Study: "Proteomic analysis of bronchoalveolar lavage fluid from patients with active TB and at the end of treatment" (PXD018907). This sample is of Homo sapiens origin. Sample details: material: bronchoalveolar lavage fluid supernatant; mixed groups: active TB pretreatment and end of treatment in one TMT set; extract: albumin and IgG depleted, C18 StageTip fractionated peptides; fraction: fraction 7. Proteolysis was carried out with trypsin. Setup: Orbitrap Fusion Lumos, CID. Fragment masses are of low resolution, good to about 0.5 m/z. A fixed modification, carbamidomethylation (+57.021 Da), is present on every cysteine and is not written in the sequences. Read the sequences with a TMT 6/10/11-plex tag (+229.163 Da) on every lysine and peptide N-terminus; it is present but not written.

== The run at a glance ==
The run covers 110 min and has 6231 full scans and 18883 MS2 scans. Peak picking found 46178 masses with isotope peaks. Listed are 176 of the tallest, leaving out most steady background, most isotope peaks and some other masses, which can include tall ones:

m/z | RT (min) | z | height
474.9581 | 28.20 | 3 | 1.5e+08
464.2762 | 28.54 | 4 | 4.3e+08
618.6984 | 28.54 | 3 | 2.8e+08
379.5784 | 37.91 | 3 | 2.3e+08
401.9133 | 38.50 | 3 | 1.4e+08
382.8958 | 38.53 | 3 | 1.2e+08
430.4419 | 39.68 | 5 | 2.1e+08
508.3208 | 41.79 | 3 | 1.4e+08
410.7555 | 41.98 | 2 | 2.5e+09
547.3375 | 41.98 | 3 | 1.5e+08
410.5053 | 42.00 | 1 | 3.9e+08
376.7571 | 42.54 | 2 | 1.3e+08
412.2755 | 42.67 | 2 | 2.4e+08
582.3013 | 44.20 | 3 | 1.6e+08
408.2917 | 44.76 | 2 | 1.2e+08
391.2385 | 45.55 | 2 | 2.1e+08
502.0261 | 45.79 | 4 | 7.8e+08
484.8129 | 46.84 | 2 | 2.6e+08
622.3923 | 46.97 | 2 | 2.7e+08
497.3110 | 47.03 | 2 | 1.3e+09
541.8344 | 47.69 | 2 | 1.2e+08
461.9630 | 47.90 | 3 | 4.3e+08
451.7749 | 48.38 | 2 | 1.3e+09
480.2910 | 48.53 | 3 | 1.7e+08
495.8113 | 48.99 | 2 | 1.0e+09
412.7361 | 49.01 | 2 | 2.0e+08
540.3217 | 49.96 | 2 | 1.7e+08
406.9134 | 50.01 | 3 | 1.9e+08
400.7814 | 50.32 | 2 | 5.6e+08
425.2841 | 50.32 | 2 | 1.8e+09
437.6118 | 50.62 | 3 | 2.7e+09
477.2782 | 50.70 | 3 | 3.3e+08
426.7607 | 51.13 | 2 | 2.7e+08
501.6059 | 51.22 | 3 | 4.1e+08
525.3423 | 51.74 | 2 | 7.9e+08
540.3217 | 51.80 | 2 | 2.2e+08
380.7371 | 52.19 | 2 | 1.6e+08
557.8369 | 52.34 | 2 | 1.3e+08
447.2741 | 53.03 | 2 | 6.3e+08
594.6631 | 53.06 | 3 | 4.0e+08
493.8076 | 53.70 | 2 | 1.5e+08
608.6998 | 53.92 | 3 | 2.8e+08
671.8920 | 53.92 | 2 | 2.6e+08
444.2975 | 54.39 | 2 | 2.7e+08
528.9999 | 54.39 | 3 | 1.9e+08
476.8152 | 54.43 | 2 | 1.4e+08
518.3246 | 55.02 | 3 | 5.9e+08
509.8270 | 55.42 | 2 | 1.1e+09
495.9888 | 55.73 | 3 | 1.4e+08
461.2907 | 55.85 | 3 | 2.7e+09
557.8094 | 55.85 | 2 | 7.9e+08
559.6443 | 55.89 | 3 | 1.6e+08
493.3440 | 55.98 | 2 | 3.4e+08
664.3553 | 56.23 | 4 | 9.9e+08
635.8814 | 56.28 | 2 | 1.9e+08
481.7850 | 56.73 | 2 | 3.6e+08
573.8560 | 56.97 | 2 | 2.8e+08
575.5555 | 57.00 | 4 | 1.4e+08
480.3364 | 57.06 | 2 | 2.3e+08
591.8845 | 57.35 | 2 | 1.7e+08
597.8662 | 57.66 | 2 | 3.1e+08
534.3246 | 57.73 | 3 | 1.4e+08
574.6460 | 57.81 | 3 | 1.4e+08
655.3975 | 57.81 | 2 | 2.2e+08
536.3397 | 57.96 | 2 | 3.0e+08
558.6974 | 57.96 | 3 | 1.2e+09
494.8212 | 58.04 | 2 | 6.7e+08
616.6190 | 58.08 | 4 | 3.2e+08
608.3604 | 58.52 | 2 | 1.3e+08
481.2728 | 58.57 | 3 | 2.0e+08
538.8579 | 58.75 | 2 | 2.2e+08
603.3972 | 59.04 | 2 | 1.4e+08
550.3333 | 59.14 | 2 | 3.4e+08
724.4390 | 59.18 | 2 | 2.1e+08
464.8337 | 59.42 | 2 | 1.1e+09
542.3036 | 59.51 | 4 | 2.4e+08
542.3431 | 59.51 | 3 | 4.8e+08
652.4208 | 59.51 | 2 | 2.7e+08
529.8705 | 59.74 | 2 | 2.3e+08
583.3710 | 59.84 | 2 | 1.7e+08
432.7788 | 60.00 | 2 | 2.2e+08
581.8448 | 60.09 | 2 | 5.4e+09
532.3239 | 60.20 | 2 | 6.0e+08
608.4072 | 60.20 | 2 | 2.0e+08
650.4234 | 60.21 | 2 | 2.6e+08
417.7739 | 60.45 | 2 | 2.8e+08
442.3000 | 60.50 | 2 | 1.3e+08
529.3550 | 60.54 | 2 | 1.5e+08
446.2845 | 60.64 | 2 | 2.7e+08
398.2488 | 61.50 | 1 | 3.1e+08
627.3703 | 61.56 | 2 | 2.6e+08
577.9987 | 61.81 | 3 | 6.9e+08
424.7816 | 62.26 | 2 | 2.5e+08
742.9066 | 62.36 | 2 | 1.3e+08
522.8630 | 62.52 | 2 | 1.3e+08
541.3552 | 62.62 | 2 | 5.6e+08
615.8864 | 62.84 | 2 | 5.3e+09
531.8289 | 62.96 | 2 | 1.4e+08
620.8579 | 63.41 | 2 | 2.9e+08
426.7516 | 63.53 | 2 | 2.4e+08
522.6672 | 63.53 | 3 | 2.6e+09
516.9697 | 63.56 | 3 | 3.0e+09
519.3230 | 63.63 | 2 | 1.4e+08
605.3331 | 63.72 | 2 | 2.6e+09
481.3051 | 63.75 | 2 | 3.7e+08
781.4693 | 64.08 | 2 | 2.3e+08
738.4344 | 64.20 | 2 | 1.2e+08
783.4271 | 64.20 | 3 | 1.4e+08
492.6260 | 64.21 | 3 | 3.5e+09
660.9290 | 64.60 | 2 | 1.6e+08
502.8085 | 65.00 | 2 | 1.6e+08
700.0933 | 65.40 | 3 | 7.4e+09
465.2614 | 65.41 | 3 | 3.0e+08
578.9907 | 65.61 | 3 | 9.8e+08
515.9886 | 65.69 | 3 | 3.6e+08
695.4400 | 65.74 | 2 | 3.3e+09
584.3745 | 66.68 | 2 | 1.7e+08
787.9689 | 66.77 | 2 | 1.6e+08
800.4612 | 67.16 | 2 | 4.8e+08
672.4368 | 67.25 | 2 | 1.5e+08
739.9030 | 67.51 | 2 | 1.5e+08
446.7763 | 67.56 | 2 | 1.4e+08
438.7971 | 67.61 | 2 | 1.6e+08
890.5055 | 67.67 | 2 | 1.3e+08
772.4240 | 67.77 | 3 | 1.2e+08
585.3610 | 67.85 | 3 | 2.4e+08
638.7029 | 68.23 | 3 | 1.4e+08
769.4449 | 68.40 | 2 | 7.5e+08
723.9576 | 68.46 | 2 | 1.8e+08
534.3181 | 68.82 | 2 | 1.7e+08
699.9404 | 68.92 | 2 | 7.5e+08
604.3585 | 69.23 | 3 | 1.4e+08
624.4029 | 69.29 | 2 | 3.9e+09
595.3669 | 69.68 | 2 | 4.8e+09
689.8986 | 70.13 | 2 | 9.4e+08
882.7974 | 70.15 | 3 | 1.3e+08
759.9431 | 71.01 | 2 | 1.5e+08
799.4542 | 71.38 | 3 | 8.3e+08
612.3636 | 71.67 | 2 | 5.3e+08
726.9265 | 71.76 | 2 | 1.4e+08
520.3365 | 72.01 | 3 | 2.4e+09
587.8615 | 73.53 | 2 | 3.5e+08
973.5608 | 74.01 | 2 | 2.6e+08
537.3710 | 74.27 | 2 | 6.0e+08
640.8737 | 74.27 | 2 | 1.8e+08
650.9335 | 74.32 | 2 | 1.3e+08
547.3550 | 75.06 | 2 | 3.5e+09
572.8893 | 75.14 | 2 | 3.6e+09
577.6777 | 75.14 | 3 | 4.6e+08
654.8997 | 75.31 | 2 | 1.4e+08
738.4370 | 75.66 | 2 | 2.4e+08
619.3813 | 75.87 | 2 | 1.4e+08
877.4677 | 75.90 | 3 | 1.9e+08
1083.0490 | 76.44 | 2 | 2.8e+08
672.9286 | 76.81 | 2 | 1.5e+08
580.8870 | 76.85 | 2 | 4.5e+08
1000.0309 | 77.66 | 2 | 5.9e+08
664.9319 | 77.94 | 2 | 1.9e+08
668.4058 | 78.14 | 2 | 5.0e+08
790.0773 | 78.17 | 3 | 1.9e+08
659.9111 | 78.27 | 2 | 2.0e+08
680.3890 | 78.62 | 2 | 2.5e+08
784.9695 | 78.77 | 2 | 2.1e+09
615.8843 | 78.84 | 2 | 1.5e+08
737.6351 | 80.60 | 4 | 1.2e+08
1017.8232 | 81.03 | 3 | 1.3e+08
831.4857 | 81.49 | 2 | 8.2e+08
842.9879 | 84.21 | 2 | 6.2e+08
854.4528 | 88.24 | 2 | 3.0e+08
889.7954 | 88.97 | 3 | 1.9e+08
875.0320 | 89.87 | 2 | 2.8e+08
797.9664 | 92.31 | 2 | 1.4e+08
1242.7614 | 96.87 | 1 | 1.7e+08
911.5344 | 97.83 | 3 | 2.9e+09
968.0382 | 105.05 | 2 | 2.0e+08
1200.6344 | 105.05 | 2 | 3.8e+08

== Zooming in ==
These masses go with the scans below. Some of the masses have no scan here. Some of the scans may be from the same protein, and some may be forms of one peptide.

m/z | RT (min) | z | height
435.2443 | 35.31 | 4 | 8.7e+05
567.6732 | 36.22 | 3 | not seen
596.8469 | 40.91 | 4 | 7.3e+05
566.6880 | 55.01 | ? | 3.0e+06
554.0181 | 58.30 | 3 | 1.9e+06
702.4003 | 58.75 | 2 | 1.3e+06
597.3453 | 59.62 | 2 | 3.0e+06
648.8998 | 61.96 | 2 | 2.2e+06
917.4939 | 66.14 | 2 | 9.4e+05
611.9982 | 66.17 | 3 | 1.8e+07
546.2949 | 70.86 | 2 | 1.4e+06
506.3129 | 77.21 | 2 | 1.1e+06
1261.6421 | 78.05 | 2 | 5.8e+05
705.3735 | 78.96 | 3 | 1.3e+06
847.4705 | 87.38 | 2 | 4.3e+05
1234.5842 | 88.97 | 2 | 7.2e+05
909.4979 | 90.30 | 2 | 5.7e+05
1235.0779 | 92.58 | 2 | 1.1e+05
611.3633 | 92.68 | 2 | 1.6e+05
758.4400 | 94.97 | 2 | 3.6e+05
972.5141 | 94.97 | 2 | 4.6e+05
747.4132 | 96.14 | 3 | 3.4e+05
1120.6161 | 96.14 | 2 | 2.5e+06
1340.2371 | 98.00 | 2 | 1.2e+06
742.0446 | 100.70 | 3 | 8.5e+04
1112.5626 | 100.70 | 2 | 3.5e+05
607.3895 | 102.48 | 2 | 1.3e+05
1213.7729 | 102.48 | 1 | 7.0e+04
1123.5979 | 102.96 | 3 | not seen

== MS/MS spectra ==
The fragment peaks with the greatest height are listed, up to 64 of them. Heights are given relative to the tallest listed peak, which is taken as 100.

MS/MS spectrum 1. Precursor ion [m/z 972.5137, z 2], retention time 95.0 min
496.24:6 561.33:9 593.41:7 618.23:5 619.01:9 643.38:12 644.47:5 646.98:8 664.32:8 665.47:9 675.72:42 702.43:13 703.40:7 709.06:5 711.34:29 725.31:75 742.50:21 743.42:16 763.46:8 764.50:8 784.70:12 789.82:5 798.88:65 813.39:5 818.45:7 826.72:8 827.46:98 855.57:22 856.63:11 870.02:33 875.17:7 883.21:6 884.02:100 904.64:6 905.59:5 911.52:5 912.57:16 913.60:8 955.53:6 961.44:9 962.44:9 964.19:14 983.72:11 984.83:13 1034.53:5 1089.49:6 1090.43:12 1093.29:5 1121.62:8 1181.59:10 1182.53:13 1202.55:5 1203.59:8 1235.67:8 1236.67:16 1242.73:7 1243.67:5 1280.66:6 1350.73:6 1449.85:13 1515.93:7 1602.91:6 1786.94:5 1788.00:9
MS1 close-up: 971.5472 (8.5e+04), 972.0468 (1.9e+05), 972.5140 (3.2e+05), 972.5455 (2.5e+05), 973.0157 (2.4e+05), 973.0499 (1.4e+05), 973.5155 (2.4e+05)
Rank 1: ITQAVLGAHDGGVFGLC, firm, 99%
Source protein: Echinoderm microtubule-associated protein-like 2 (EML2, O95834)
Explained peaks: 725.31 b13²⁺ or b5-NH3, 798.88 b14²⁺, 675.72 b12²⁺, 855.57 b6, 742.50 b5, 912.57 b7, 643.38 b4, 983.72 b8, 856.63 b6 13C, 961.44 y9, 1235.67 b10, 913.60 b7 13C, 646.98 b11²⁺, 1089.49 y11, 496.24 y4, 644.47 b4 13C, 1202.55 y12

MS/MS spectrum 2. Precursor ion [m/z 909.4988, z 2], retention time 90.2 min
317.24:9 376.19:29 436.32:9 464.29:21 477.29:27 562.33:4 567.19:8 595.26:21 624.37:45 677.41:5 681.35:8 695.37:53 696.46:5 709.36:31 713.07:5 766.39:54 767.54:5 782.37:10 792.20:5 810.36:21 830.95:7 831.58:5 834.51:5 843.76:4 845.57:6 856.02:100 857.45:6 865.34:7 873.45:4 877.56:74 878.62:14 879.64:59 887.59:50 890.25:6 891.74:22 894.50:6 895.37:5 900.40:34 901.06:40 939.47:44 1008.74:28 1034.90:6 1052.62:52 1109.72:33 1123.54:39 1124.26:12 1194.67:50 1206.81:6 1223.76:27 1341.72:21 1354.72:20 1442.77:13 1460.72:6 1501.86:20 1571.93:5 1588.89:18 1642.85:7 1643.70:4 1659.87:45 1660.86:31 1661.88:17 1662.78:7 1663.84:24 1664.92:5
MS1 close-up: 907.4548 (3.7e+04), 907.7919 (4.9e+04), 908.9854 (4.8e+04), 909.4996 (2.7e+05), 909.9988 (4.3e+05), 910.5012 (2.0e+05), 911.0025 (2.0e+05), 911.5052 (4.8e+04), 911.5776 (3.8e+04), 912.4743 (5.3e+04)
Rank 1: SFMNTELAAFTK, firm, 99%
Source protein: Protein S100-A11 (S100A11, P31949)
Explained peaks: 879.64 y6, 766.39 y5, 695.37 y4, 1052.62 b7, 1194.67 b9, 624.37 y3, 939.47 b6, 1123.54 b8, 900.40 parent-H2O²⁺, 1109.72 y8, 709.36 b4, 376.19 y1, 1008.74 y7, 1223.76 y9, 477.29 y2, 595.26 b3, 464.29 b2, 1341.72 b10, 810.36 b5, 1354.72 y10, 1501.86 y11, 1442.77 b11, 782.37 a5, 436.32 a2, 317.24 b1, 567.19 a3, 681.35 a4, 1206.81 y9-NH3, 696.46 y4 13C, 767.54 y5 13C, 677.41 y4-H2O

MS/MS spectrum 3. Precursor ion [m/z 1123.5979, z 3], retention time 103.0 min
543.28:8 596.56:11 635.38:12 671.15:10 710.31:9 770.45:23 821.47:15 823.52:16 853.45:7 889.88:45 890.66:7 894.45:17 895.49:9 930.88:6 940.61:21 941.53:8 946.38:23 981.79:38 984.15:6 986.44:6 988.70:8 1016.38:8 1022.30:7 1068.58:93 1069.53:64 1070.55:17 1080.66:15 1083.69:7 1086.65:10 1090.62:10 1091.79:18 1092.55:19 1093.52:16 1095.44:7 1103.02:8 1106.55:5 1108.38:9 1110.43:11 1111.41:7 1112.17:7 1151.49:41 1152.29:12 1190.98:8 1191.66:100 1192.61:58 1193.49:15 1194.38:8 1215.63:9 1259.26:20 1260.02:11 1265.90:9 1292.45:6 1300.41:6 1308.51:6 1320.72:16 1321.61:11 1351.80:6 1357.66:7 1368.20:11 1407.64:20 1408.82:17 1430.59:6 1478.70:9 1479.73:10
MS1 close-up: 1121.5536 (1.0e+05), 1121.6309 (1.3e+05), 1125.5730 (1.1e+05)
Rank 1: AEIQVGLQPGQGEQLLASEPSWWTTGK, firm, 99%
Source protein: Damage-control phosphatase ARMT1 (ARMT1, Q9H993)
Explained peaks: 1191.66 y8, 1068.58 b8, 1069.53 b8 13C, 1192.61 y8 13C, 889.88 b15²⁺, 1151.49 y19²⁺, 981.79 y15²⁺ or b17²⁺, 770.45 b5, 940.61 b7, 1407.64 y10, 1408.82 y10 13C, 1320.72 y9, 821.47 y5, 1080.66 b19-H2O²⁺, 635.38 y4, 1321.61 y9 13C, 1368.20 b23²⁺, 596.56 y8²⁺, 1479.73 y11 13C, 1478.70 y11, 1265.90 b22-H2O²⁺, 941.53 b7 13C, 1103.02 y18²⁺, 543.28 b3, 853.45 y13²⁺, 1300.41 y22²⁺

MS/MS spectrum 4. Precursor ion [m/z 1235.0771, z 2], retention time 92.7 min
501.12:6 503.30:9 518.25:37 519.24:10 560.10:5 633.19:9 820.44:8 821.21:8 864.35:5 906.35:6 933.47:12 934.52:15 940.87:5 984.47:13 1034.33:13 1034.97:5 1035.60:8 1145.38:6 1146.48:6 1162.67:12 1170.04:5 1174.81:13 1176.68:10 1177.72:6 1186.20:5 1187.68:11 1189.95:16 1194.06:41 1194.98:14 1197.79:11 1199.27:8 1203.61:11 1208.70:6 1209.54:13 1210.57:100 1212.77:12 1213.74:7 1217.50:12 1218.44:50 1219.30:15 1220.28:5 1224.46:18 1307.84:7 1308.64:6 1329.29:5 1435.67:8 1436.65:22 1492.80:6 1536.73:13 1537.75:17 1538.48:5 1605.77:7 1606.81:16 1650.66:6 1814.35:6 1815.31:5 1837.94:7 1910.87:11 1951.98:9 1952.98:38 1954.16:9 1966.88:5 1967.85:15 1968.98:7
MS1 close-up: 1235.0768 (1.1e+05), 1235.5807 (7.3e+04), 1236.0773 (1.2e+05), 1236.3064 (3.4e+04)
Rank 1: SWGPYITCIQGLCAN[+0.9840]NNDR, good, 95%
Source protein: Transcobalamin-1 (TCN1, P20061)
Explained peaks: 518.25 y4, 1034.33 y9, 1536.73 y13, 933.47 b6, 1162.67 y10, 519.24 y4 13C, 1176.68 b8-H2O, 1951.98 b15, 633.19 y5, 503.30 b2, 820.44 b5, 1435.67 y12 or b10, 1307.84 b9, 1605.77 b12, 1492.80 b11, 1308.64 b9 13C, 501.12 y4-NH3, 1177.72 b8-H2O 13C, 1145.38 y10-NH3, 560.10 b3, 864.35 y7, 1966.88 y17

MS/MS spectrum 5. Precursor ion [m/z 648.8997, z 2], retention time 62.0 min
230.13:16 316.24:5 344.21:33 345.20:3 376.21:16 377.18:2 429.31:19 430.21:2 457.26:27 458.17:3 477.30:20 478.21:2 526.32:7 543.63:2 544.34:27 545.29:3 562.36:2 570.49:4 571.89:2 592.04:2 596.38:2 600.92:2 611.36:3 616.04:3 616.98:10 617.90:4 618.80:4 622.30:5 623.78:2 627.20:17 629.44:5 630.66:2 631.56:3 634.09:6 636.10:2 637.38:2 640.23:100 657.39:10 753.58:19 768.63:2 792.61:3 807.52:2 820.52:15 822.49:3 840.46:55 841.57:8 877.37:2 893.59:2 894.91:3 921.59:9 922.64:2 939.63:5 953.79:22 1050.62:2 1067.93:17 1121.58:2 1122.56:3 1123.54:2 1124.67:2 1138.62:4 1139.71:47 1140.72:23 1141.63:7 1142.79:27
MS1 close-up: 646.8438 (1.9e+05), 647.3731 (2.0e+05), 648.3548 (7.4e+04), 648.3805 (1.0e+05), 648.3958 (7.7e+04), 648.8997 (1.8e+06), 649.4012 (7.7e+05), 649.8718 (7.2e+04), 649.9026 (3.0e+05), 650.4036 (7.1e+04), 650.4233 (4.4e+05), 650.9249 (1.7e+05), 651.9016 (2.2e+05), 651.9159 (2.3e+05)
Rank 1: NISIYTK, firm, 99%
Source protein: Transcobalamin-1 (TCN1, P20061)
Explained peaks: 840.46 y5, 344.21 b1, 544.34 b3, 457.26 b2, 477.30 y2, 429.31 a2, 753.58 y4, 376.21 y1, 820.52 b5, 657.39 b4, 921.59 b6, 841.57 y5 13C, 526.32 b3-H2O, 629.44 a4, 316.24 a1, 622.30 y3-H2O, 545.29 b3 13C, 822.49 y5-H2O, 458.17 b2 13C, 377.18 y1 13C, 478.21 y2 13C, 922.64 b6 13C

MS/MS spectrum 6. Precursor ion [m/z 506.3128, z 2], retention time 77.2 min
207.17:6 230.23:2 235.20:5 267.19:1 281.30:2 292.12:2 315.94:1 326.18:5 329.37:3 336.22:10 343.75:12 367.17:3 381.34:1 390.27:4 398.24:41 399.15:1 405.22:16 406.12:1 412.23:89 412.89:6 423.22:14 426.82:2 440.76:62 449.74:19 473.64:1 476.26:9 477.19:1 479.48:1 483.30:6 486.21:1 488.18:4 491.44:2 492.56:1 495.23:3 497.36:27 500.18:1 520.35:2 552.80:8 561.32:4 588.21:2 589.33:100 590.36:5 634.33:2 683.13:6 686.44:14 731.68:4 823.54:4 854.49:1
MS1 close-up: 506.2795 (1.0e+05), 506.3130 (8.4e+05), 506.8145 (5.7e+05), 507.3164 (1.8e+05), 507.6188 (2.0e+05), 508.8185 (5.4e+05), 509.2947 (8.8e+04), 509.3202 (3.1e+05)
Rank 1: VFIPHGL, firm, 99%
Source protein: Hypoxanthine-guanine phosphoribosyltransferase (HPRT1, P00492)
Explained peaks: 589.33 b3, 412.23 b5²⁺, 440.76 b6²⁺, 497.36 parent-H2O²⁺, 405.22 y4-H2O, 423.22 y4, 686.44 b4, 476.26 b2, 326.18 y3, 590.36 b3 13C, 561.32 a3, 823.54 b5, 329.37 b1, 406.12 y4-H2O 13C, 477.19 b2 13C

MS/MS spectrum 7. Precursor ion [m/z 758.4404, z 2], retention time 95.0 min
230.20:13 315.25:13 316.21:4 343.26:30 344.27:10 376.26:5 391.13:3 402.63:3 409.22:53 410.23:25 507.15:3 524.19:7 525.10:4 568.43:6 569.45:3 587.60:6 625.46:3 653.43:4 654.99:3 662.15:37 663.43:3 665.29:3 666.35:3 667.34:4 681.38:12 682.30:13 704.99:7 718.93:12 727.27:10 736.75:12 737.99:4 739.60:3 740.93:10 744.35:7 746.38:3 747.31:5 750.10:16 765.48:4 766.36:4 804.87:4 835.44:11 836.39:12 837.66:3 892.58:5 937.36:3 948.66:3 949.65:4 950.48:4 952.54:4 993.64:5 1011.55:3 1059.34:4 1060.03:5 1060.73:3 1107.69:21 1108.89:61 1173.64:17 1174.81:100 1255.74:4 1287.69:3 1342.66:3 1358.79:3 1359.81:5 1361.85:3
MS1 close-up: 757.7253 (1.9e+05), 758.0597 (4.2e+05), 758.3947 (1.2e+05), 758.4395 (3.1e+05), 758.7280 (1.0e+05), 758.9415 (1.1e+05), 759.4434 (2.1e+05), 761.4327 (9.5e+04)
Rank 1: LPQLPITN[+0.9840]FSR, firm, 98%
Source protein: Filamin-A (FLNA, P21333)
Explained peaks: 409.22 y3, 343.26 b1, 1107.69 b8, 1173.64 y10, 315.25 a1, 681.38 b4, 835.44 y7, 524.19 y4, 568.43 b3, 653.43 a4, 948.66 y8, 663.43 b4-H2O, 507.15 y4-NH3, 391.13 y3-H2O

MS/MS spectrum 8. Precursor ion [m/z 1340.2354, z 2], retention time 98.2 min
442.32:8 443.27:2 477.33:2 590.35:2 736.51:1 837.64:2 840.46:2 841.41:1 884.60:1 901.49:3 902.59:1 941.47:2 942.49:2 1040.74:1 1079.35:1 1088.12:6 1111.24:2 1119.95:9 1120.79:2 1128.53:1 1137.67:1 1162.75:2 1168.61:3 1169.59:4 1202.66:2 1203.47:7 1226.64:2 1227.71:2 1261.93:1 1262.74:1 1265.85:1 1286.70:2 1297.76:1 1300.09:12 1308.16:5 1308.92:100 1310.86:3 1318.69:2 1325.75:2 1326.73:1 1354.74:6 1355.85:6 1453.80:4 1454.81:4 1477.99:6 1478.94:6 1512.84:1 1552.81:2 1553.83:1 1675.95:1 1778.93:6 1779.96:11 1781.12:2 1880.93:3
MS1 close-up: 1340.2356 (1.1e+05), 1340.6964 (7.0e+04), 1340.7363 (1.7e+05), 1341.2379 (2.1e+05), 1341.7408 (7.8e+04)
Rank 1: LVPNM[+15.9949]TPEVVGEQVTSYLTK, firm, 99%
Source protein: Cytosolic non-specific dipeptidase (CNDP2, Q96KP4)
Explained peaks: 1119.95 y18²⁺, 442.32 b2, 1778.93 y14, 1454.81 y11 13C, 1169.59 y19²⁺, 1453.80 y11, 1168.61 y8, 901.49 b6, 1226.64 b9, 1552.81 y12, 477.33 y2, 1227.71 b9 13C, 443.27 b2 13C, 590.35 y3, 840.46 y5, 941.47 y6, 1325.75 b10, 1326.73 b10 13C, 902.59 b6 13C, 1553.83 y12 13C, 841.41 y5 13C

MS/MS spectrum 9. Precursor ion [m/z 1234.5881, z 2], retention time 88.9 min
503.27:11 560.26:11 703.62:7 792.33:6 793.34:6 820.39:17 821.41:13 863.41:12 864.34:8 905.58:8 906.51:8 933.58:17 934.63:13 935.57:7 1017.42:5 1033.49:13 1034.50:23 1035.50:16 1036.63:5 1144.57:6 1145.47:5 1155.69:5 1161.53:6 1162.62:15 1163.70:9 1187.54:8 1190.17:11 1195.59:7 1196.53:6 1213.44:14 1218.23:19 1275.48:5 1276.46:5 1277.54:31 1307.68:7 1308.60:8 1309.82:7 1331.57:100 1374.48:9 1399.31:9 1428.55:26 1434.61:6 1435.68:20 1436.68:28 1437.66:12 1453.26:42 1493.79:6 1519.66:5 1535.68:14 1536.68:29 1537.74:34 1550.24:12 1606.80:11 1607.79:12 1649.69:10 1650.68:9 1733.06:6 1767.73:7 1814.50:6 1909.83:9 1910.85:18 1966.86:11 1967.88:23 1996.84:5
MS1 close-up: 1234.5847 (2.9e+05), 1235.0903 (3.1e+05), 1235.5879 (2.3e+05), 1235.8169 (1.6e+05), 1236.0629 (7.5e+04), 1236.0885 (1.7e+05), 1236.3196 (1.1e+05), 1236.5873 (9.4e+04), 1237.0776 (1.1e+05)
Against scan 4, the neutral mass is about 0.98 Da lighter. The peaks in common include that scan's b2, b3, b5, b6 and b9.
Rank 1: SWGPYITCIQGLCANNNDR, firm, 99%
Source protein: Transcobalamin-1 (TCN1, P20061)
Explained peaks: 1034.50 b7, 1435.68 b10, 820.39 b5, 933.58 b6, 1035.50 b7 13C, 1535.68 y13, 1033.49 y9, 863.41 y7, 503.27 b2, 560.26 b3, 864.34 y7 13C, 906.51 y15²⁺, 905.58 a6, 1307.68 b9, 1161.53 y10, 1434.61 y12, 1144.57 y10-NH3, 792.33 a5, 1145.47 y10-NH3 13C

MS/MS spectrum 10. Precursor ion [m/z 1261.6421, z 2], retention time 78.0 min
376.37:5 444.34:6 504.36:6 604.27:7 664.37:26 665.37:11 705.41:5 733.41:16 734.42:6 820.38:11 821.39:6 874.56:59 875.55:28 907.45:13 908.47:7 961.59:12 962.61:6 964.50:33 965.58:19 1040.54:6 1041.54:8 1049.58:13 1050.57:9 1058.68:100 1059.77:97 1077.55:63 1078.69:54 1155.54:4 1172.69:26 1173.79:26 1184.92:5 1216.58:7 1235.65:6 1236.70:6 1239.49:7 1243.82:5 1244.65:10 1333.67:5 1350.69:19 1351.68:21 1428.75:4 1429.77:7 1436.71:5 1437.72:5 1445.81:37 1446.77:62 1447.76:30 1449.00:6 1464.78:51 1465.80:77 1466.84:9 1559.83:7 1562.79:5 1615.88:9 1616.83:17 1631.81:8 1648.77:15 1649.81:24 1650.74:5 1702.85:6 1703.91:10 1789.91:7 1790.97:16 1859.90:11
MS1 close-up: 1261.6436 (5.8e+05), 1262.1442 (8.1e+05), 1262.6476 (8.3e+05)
Rank 1: TICESSGIWSNPSPICQK, firm, 99%
Source protein: L-selectin (SELL, P14151)
Explained peaks: 1058.68 y7, 1077.55 b8, 1446.77 b11-H2O, 874.56 y5, 1078.69 b8 13C, 1464.78 b11, 1445.81 y10, 964.50 b7, 1447.76 b11-H2O 13C, 875.55 y5 13C, 664.37 y3, 1172.69 y8, 1350.69 b10, 965.58 b7 13C, 733.41 b4, 1648.77 b13, 1049.58 a8, 907.45 b6, 961.59 y6, 820.38 b5, 665.37 y3 13C, 1615.88 y12, 1041.54 y7-NH3, 1631.81 b13-NH3, 908.47 b6 13C, 604.27 b3, 1789.91 y14, 821.39 b5 13C, 444.34 b2, 504.36 y2, 962.61 y6 13C, 1235.65 a9, 734.42 b4 13C, 1702.85 y13, 705.41 a4, 1436.71 a11, 376.37 y1, 1333.67 b10-NH3, 1155.54 y8-NH3, 1428.75 y10-NH3

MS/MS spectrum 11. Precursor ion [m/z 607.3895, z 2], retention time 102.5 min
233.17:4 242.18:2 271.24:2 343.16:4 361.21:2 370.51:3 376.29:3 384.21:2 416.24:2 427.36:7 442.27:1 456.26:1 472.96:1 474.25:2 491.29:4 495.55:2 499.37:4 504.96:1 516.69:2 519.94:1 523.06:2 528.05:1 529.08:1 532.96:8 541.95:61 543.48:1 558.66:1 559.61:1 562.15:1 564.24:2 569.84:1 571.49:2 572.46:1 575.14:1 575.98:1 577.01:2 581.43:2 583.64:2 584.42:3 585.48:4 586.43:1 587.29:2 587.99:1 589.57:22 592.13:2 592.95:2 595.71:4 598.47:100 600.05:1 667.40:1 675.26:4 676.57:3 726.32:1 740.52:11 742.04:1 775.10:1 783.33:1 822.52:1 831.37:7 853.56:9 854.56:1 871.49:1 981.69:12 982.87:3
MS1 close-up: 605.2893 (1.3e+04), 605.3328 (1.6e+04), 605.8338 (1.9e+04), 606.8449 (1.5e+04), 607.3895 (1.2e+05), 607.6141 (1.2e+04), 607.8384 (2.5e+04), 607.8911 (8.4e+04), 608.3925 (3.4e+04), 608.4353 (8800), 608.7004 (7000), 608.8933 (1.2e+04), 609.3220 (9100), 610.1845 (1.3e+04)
Rank 1: LVGIQIQTL, firm, 99%
Source protein: Transcobalamin-1 (TCN1, P20061)
Explained peaks: 598.47 parent-H2O²⁺, 981.69 b7, 740.52 b5, 853.56 b6, 585.48 y5-NH3, 499.37 b3, 233.17 y2, 982.87 b7 13C, 361.21 y3, 474.25 y4, 586.43 y5-NH3 13C

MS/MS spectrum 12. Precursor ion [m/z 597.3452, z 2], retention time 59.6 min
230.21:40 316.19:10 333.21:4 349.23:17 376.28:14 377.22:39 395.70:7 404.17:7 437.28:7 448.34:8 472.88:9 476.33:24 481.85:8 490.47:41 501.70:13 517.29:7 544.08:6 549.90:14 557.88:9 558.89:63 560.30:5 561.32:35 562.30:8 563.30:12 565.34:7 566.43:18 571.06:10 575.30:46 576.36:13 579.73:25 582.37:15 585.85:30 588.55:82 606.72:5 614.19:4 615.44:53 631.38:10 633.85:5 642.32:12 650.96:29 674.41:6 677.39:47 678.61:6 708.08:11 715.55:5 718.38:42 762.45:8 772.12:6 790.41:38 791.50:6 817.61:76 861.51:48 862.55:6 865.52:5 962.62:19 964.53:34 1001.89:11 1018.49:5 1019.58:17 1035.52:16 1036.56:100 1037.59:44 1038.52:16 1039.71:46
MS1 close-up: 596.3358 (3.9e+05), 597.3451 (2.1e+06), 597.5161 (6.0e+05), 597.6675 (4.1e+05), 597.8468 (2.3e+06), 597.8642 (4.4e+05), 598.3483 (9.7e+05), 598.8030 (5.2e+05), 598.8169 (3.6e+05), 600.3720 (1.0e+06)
Rank 1: FVSNLATGR, firm, 99%
Source protein: Cell adhesion molecule CEACAM5 (CEACAM5, P06731)
Explained peaks: 588.55 parent-H2O²⁺, 817.61 y8, 861.51 b6, 677.39 b4, 718.38 y7, 377.22 b1, 790.41 b5, 476.33 b2, 962.62 b7, 1019.58 b8, 349.23 a1, 563.30 b3, 631.38 y6, 316.19 y3-NH3 or y6²⁺, 448.34 a2, 762.45 a5, 404.17 y4, 517.29 y5, 791.50 b5 13C, 862.55 b6 13C, 333.21 y3

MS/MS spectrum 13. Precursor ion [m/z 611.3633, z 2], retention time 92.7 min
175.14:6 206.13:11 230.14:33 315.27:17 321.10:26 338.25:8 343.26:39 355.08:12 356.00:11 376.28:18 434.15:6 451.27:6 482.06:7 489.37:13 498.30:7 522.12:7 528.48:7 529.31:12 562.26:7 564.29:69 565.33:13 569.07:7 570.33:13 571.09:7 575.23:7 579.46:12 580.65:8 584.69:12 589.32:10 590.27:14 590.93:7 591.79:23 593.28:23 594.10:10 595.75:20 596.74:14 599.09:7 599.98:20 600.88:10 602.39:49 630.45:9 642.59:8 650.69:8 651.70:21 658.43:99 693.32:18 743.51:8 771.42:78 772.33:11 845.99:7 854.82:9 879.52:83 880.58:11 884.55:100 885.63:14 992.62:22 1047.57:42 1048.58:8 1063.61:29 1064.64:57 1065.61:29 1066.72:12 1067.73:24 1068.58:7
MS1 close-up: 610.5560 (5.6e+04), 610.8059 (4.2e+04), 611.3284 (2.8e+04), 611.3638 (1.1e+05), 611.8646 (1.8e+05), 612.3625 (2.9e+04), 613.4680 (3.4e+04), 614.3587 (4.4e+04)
Rank 1: LWEIIYR, firm, 99%
Source protein: Polyunsaturated fatty acid lipoxygenase ALOX15 (ALOX15, P16050)
Explained peaks: 884.55 b5, 658.43 b3, 879.52 y6, 771.42 b4, 564.29 y4, 602.39 parent-H2O²⁺, 1047.57 b6, 343.26 b1, 321.10 y2-NH3, 693.32 y5, 315.27 a1, 885.63 b5 13C, 565.33 y4 13C, 529.31 b2, 880.58 y6 13C, 772.33 b4 13C, 630.45 a3, 1048.58 b6 13C, 743.51 a4, 338.25 y2, 175.14 y1, 434.15 y3-NH3, 451.27 y3

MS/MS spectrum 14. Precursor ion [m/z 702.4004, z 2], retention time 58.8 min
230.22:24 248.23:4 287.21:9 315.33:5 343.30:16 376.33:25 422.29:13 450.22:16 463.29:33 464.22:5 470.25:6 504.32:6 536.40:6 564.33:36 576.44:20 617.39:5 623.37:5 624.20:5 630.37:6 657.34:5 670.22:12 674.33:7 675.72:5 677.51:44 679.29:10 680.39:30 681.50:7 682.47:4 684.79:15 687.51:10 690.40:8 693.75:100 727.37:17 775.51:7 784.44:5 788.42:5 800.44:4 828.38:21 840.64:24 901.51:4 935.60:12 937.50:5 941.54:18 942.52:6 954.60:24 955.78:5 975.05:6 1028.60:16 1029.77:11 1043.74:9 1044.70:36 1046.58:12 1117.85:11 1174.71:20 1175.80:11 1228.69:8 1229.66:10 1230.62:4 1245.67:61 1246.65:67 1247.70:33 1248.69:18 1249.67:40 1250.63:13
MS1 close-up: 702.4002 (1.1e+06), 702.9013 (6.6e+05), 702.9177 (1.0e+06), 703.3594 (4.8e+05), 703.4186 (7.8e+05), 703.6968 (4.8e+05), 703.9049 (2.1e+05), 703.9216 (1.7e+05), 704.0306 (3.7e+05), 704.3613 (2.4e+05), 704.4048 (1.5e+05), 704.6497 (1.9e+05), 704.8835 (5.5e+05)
Rank 1: GYNYTLSK, firm, 99%
Source protein: Protein S100-A11 (S100A11, P31949)
Explained peaks: 693.75 parent-H2O²⁺, 677.51 y4, 564.33 b3, 463.29 y2, 376.33 y1, 840.64 y5, 954.60 y6, 828.38 b5, 576.44 y3, 941.54 b6, 727.37 b4, 1028.60 b7, 450.22 b2, 422.29 a2, 1117.85 y7, 1029.77 b7 13C, 287.21 b1, 536.40 a3, 942.52 b6 13C, 955.78 y6 13C, 464.22 y2 13C, 937.50 y6-NH3, 800.44 a5

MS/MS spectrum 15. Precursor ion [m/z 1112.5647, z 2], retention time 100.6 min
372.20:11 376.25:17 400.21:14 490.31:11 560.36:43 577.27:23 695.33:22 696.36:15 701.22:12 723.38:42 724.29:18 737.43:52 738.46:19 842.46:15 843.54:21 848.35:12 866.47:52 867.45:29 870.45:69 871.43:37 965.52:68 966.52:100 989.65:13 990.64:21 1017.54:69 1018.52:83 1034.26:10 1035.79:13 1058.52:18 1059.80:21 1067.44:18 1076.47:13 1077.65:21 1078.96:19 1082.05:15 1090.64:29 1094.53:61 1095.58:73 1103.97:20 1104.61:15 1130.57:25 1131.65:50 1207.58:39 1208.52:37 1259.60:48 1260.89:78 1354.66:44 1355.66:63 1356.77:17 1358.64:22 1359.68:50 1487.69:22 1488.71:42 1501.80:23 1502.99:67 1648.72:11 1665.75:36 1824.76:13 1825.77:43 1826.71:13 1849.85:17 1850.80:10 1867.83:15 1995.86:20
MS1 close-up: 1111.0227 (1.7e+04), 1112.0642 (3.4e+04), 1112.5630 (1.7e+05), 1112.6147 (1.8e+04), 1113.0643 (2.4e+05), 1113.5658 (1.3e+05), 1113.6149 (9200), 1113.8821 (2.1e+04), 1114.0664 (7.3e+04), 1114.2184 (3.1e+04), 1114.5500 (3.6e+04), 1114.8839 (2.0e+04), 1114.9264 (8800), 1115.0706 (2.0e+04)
Rank 1: GICYFFIEVECSNK, firm, 99%
Source protein: Cytosolic non-specific dipeptidase (CNDP2, Q96KP4)
Explained peaks: 870.45 b5, 1017.54 b6, 965.52 y6, 1094.53 y7, 737.43 y4, 866.47 y5, 1259.60 b8, 1354.66 y9, 560.36 b3, 723.38 b4, 1207.58 y8, 1208.52 y8 13C, 871.43 b5 13C, 867.45 y5 13C, 1130.57 b7, 577.27 y3, 1501.80 y10, 1358.64 b9, 1487.69 b10, 695.33 a4, 738.46 y4 13C, 724.29 b4 13C, 376.25 y1, 842.46 a5, 400.21 b2, 1824.76 y12, 1076.47 y7-H2O, 848.35 y5-H2O, 490.31 y2, 372.20 a2

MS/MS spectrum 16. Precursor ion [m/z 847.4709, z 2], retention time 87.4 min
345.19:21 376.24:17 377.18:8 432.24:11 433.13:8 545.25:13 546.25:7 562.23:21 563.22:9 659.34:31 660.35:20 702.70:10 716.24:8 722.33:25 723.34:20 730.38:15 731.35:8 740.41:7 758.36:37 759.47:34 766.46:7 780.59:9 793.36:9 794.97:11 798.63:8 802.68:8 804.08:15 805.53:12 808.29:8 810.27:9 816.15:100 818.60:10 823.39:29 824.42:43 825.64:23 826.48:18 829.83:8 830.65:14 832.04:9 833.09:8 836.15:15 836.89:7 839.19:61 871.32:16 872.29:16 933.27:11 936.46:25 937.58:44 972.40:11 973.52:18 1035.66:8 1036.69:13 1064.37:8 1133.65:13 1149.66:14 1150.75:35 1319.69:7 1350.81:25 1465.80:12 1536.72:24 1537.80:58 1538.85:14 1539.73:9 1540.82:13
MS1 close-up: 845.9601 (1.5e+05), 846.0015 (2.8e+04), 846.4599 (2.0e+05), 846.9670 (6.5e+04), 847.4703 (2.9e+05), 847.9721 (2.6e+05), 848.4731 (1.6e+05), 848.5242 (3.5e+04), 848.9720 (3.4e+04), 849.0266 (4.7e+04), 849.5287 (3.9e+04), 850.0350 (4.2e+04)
Rank 1: DSLNVLTCWK, firm, 99%
Source protein: Polyunsaturated fatty acid lipoxygenase ALOX15 (ALOX15, P16050)
Explained peaks: 758.36 b5, 659.34 b4, 823.39 y4, 936.46 y5, 722.33 y3, 345.19 b1, 562.23 y2, 376.24 y1, 871.32 b6, 730.38 a5, 1149.66 y7, 545.25 b3, 972.40 b7, 432.24 b2, 563.22 y2 13C, 1035.66 y6, 740.41 b5-H2O

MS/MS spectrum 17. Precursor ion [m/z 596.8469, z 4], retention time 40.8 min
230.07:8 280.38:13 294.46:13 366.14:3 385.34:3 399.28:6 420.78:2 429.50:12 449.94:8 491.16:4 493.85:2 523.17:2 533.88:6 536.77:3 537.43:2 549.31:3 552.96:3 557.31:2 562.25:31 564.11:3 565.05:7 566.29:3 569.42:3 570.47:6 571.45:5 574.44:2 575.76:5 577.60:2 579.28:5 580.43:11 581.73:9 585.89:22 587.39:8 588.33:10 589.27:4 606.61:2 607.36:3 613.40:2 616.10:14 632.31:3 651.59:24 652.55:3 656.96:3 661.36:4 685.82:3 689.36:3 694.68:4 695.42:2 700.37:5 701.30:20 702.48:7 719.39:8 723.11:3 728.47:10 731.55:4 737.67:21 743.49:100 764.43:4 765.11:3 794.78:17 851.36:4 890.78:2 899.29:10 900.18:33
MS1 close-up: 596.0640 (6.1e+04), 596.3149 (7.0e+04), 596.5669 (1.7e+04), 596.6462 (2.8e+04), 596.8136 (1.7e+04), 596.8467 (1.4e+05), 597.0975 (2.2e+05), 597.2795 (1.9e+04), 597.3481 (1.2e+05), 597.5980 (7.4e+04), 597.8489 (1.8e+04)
Rank 1: KPLTSSSAAPQ[+0.9840]RPISTQR, fair, 80% or KPLTSSSAAPQRPISTQ[+0.9840]R, speculative, 15%
Source protein: Microtubule-associated protein RP/EB family member 1 (MAPRE1, Q15691)
Explained peaks, taking the likeliest candidate: 743.49 y14²⁺, 562.25 b12³⁺, 651.59 b9²⁺, 737.67 b17³⁺, 701.30 y6, 794.78 y15²⁺, 616.10 b8²⁺, 294.46 b1²⁺, 429.50 y7²⁺, 580.43 b7²⁺, 899.29 y17²⁺, 449.94 b4²⁺, 587.39 b1, 702.48 y6 13C, 491.16 y4, 656.96 y12²⁺, 613.40 y11²⁺

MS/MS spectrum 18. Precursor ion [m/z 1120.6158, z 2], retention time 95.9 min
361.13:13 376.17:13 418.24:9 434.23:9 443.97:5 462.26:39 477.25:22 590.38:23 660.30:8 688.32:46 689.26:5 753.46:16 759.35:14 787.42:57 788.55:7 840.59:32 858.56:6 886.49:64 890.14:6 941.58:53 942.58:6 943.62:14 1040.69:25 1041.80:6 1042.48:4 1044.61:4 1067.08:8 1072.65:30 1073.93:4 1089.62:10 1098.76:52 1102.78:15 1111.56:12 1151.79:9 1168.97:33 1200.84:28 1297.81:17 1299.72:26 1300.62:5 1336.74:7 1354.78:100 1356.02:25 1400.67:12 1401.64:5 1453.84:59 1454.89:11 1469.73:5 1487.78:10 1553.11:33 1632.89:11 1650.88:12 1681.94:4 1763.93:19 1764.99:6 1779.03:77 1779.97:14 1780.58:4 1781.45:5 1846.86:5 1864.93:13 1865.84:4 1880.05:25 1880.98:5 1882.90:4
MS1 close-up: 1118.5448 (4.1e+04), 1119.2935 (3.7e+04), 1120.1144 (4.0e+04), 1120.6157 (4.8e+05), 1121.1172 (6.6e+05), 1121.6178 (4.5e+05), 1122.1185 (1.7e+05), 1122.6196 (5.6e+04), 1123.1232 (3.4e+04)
Relative to scan 8, this peptide measures about 439.24 Da lighter. Shared peaks include that scan's y2, y3, y5, y6, y11, y12 and y14. Moved by the same mass: that scan's b6 to 462.26 (b2 here), b9 to 787.42 (b5 here), b10 to 886.49 (b6 here).
Rank 1: MTPEVVGEQVTSYLTK, firm, 99%
Source protein: Cytosolic non-specific dipeptidase (CNDP2, Q96KP4)
Explained peaks: 1354.78 y10, 1779.03 y14, 886.49 b6, 1453.84 y11, 787.42 b5, 941.58 y6, 688.32 b4, 462.26 b2, 1553.11 y12, 840.59 y5, 1072.65 b8, 1200.84 b9, 1299.72 b10, 1040.69 y7, 1880.05 y15, 590.38 y3, 477.25 y2, 1763.93 b14, 1297.81 y9, 753.46 y4, 1779.97 y14 13C, 759.35 a5, 943.62 b7, 1864.93 b15, 376.17 y1, 361.13 b1, 1111.56 parent-H2O²⁺, 1400.67 b11, 1650.88 b13, 1454.89 y11 13C, 1632.89 b13-H2O, 1487.78 b12, 434.23 a2, 660.30 a4, 1336.74 y10-H2O, 788.55 b5 13C, 942.58 y6 13C, 1041.80 y7 13C, 858.56 a6, 1764.99 b14 13C, 890.14 y14²⁺, 1300.62 b10 13C, 1469.73 b12-H2O, 1880.98 y15 13C, 689.26 b4 13C, 1846.86 b15-H2O, 1401.64 b11 13C, 1044.61 a8, 1681.94 y13, 1865.84 b15 13C

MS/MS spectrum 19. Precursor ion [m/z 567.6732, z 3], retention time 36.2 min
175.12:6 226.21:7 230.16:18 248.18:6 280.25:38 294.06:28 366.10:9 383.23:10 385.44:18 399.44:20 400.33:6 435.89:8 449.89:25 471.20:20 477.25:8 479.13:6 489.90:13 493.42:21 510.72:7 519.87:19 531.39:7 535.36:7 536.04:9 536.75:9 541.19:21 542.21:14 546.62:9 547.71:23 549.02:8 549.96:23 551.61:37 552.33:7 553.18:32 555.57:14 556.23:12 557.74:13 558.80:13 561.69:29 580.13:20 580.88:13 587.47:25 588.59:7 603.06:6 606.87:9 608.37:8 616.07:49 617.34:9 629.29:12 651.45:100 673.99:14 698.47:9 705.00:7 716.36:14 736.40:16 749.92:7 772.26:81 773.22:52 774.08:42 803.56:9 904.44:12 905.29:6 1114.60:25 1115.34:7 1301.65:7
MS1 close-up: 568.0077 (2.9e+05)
Rank 1: KPLTSSSAAPQR, firm, 99%
Source protein: Microtubule-associated protein RP/EB family member 1 (MAPRE1, Q15691)
Explained peaks: 651.45 b9²⁺, 616.07 b8²⁺, 561.69 parent-H2O³⁺, 1114.60 y11, 587.47 b1, 449.89 b4²⁺, 493.42 b5²⁺, 471.20 y4, 399.44 b3²⁺, 716.36 y7, 557.74 y11²⁺, 629.29 y6, 904.44 y9, 383.23 y3-NH3, 803.56 y8, 536.75 b6²⁺, 606.87 b8-H2O²⁺, 549.02 y11-H2O²⁺, 588.59 b1 13C, 1301.65 b9, 175.12 y1, 905.29 y9 13C

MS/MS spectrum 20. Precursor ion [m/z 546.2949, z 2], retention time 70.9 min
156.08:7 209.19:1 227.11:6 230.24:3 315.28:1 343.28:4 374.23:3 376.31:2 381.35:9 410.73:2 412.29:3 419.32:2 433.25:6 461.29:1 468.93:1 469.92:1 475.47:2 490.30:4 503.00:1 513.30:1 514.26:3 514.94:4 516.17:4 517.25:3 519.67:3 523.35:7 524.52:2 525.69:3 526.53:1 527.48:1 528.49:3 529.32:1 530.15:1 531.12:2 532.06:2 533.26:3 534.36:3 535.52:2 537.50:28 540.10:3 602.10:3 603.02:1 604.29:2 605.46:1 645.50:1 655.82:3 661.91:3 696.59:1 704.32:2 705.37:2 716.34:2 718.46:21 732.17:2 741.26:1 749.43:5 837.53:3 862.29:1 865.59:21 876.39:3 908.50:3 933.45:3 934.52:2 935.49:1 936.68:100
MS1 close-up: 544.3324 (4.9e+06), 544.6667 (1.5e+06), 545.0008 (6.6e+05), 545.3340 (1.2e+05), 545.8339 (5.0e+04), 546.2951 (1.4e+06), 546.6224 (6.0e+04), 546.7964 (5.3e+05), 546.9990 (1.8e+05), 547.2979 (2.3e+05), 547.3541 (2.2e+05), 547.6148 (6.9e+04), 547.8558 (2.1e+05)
Rank 1: LFGGNFAH, firm, 99%
Source protein: Tripeptidyl-peptidase 1 (TPP1, O14773)
Explained peaks: 936.68 b7, 537.50 parent-H2O²⁺, 865.59 b6, 718.46 b5, 156.08 y1, 227.11 y2, 749.43 y7, 490.30 b2, 343.28 b1, 908.50 a7, 374.23 y3, 837.53 a6, 604.29 b4

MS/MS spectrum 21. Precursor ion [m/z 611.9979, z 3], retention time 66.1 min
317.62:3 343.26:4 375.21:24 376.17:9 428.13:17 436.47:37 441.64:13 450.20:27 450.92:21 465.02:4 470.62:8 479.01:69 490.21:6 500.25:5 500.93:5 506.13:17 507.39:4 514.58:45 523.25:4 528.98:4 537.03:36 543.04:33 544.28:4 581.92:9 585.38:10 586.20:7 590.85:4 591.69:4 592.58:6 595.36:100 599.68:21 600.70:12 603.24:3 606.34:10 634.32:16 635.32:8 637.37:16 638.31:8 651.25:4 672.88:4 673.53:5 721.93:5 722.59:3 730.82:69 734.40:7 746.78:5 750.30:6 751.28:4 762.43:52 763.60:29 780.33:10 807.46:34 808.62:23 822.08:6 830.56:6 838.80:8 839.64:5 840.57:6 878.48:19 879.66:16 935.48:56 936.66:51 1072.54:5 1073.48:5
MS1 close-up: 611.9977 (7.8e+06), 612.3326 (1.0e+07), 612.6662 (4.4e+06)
Rank 1: LYQQHGAGLFDVTR, firm, 99%
Source protein: Tripeptidyl-peptidase 1 (TPP1, O14773)
Explained peaks: 479.01 b6²⁺, 730.82 b11²⁺, 935.48 y9, 762.43 b4, 514.58 b7²⁺, 537.03 y10²⁺, 807.46 y7, 543.04 b8²⁺, 763.60 b4 13C, 450.20 b5²⁺, 375.21 y3, 808.62 y7 13C, 599.68 b9²⁺, 878.48 y8, 634.32 b3, 637.37 y5, 780.33 b12²⁺, 638.31 y5 13C, 635.32 b3 13C, 734.40 a4, 490.21 y4, 830.56 b13²⁺, 1072.54 y10, 343.26 b1, 672.88 b10²⁺

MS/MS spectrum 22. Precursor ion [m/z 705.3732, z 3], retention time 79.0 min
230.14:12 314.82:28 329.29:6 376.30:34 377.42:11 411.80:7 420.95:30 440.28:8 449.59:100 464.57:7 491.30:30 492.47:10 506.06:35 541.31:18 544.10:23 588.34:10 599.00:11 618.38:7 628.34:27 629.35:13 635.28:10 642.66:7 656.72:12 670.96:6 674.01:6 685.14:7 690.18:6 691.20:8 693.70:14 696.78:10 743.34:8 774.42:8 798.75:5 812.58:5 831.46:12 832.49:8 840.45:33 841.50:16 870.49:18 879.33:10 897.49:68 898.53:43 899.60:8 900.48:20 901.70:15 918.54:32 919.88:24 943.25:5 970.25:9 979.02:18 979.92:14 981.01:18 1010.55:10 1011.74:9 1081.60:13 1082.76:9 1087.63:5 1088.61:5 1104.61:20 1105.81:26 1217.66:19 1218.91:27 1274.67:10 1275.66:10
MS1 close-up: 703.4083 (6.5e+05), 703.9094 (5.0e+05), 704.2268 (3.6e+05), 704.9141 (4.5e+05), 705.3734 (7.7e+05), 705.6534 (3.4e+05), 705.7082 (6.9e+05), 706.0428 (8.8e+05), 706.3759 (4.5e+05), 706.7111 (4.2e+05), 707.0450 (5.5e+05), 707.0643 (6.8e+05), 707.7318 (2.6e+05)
Rank 1: SLGTWGSWIGPDHDK, firm, 99%
Source protein: Glucosidase 2 subunit beta (PRKCSH, P14314)
Explained peaks: 449.59 y6²⁺, 897.49 y6, 898.53 y6 13C, 506.06 y7²⁺, 376.30 y1, 840.45 y5, 918.54 b7, 420.95 y5²⁺, 491.30 y2, 314.82 y3²⁺, 628.34 y3, 900.48 b7-H2O, 1104.61 b8, 1217.66 b9, 841.50 y5 13C, 629.35 y3 13C, 831.46 b6, 599.00 y8²⁺, 377.42 y1 13C, 492.47 y2 13C, 1274.67 b10, 1275.66 b10 13C, 588.34 b4, 1010.55 y7, 774.42 b5, 743.34 y4, 832.49 b6 13C, 642.66 y9²⁺, 670.96 y10²⁺, 812.58 b13²⁺

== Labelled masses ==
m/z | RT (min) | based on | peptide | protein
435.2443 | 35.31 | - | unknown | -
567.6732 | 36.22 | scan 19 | KPLTSSSAAPQR | MAPRE1
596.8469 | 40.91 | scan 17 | KPLTSSSAAPQ[+0.9840]RPISTQR (site uncertain) | MAPRE1
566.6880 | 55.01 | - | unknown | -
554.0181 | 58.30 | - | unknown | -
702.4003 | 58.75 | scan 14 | GYNYTLSK | S100A11
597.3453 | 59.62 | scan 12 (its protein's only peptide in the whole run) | FVSNLATGR | CEACAM5 (rests on one peptide)
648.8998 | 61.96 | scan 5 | NISIYTK | TCN1
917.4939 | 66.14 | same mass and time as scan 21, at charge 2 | LYQQHGAGLFDVTR | TPP1
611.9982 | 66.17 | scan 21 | LYQQHGAGLFDVTR | TPP1
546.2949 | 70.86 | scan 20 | LFGGNFAH | TPP1
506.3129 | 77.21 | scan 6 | VFIPHGL | HPRT1
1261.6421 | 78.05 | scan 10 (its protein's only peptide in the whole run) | TICESSGIWSNPSPICQK | SELL (rests on one peptide)
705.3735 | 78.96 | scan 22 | SLGTWGSWIGPDHDK | PRKCSH
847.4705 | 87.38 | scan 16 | DSLNVLTCWK | ALOX15
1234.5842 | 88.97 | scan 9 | SWGPYITCIQGLCANNNDR | TCN1
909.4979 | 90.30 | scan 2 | SFMNTELAAFTK | S100A11
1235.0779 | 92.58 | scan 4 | SWGPYITCIQGLCAN[+0.9840]NNDR | TCN1
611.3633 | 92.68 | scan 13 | LWEIIYR | ALOX15
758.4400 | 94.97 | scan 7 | LPQLPITN[+0.9840]FSR | FLNA
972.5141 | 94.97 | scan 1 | ITQAVLGAHDGGVFGLC | EML2
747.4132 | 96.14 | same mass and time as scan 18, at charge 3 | MTPEVVGEQVTSYLTK | CNDP2
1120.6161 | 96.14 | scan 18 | MTPEVVGEQVTSYLTK | CNDP2
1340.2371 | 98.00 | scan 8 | LVPNM[+15.9949]TPEVVGEQVTSYLTK | CNDP2
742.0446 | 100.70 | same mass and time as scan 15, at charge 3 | GICYFFIEVECSNK | CNDP2
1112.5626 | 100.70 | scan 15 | GICYFFIEVECSNK | CNDP2
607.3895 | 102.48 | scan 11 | LVGIQIQTL | TCN1
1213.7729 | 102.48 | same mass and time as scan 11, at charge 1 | LVGIQIQTL | TCN1
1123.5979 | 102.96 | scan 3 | AEIQVGLQPGQGEQLLASEPSWWTTGK | ARMT1

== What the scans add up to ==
- Scans 2 and 14: 2 peptides of Protein S100-A11 (S100A11, P31949). These scans cover residues 29-36 and 41-52 of its 105 residues.
- Scans 4, 5, 9 and 11: 3 peptides of Transcobalamin-1 (TCN1, P20061). These scans cover residues 63-71, 216-222 and 381-399 of its 433 residues.
- Scans 8, 15 and 18: 3 peptides of Cytosolic non-specific dipeptidase (CNDP2, Q96KP4). These scans cover residues 212-225 and 344-363 of its 475 residues.
- Scans 13 and 16: 2 peptides of Polyunsaturated fatty acid lipoxygenase ALOX15 (ALOX15, P16050). These scans cover residues 189-198 and 467-473 of its 662 residues.
- Scans 17 and 19: 2 peptides of Microtubule-associated protein RP/EB family member 1 (MAPRE1, Q15691). These scans cover residues 151-168 of its 268 residues.
- Scans 20 and 21: 2 peptides of Tripeptidyl-peptidase 1 (TPP1, O14773). These scans cover residues 246-253 and 507-520 of its 563 residues.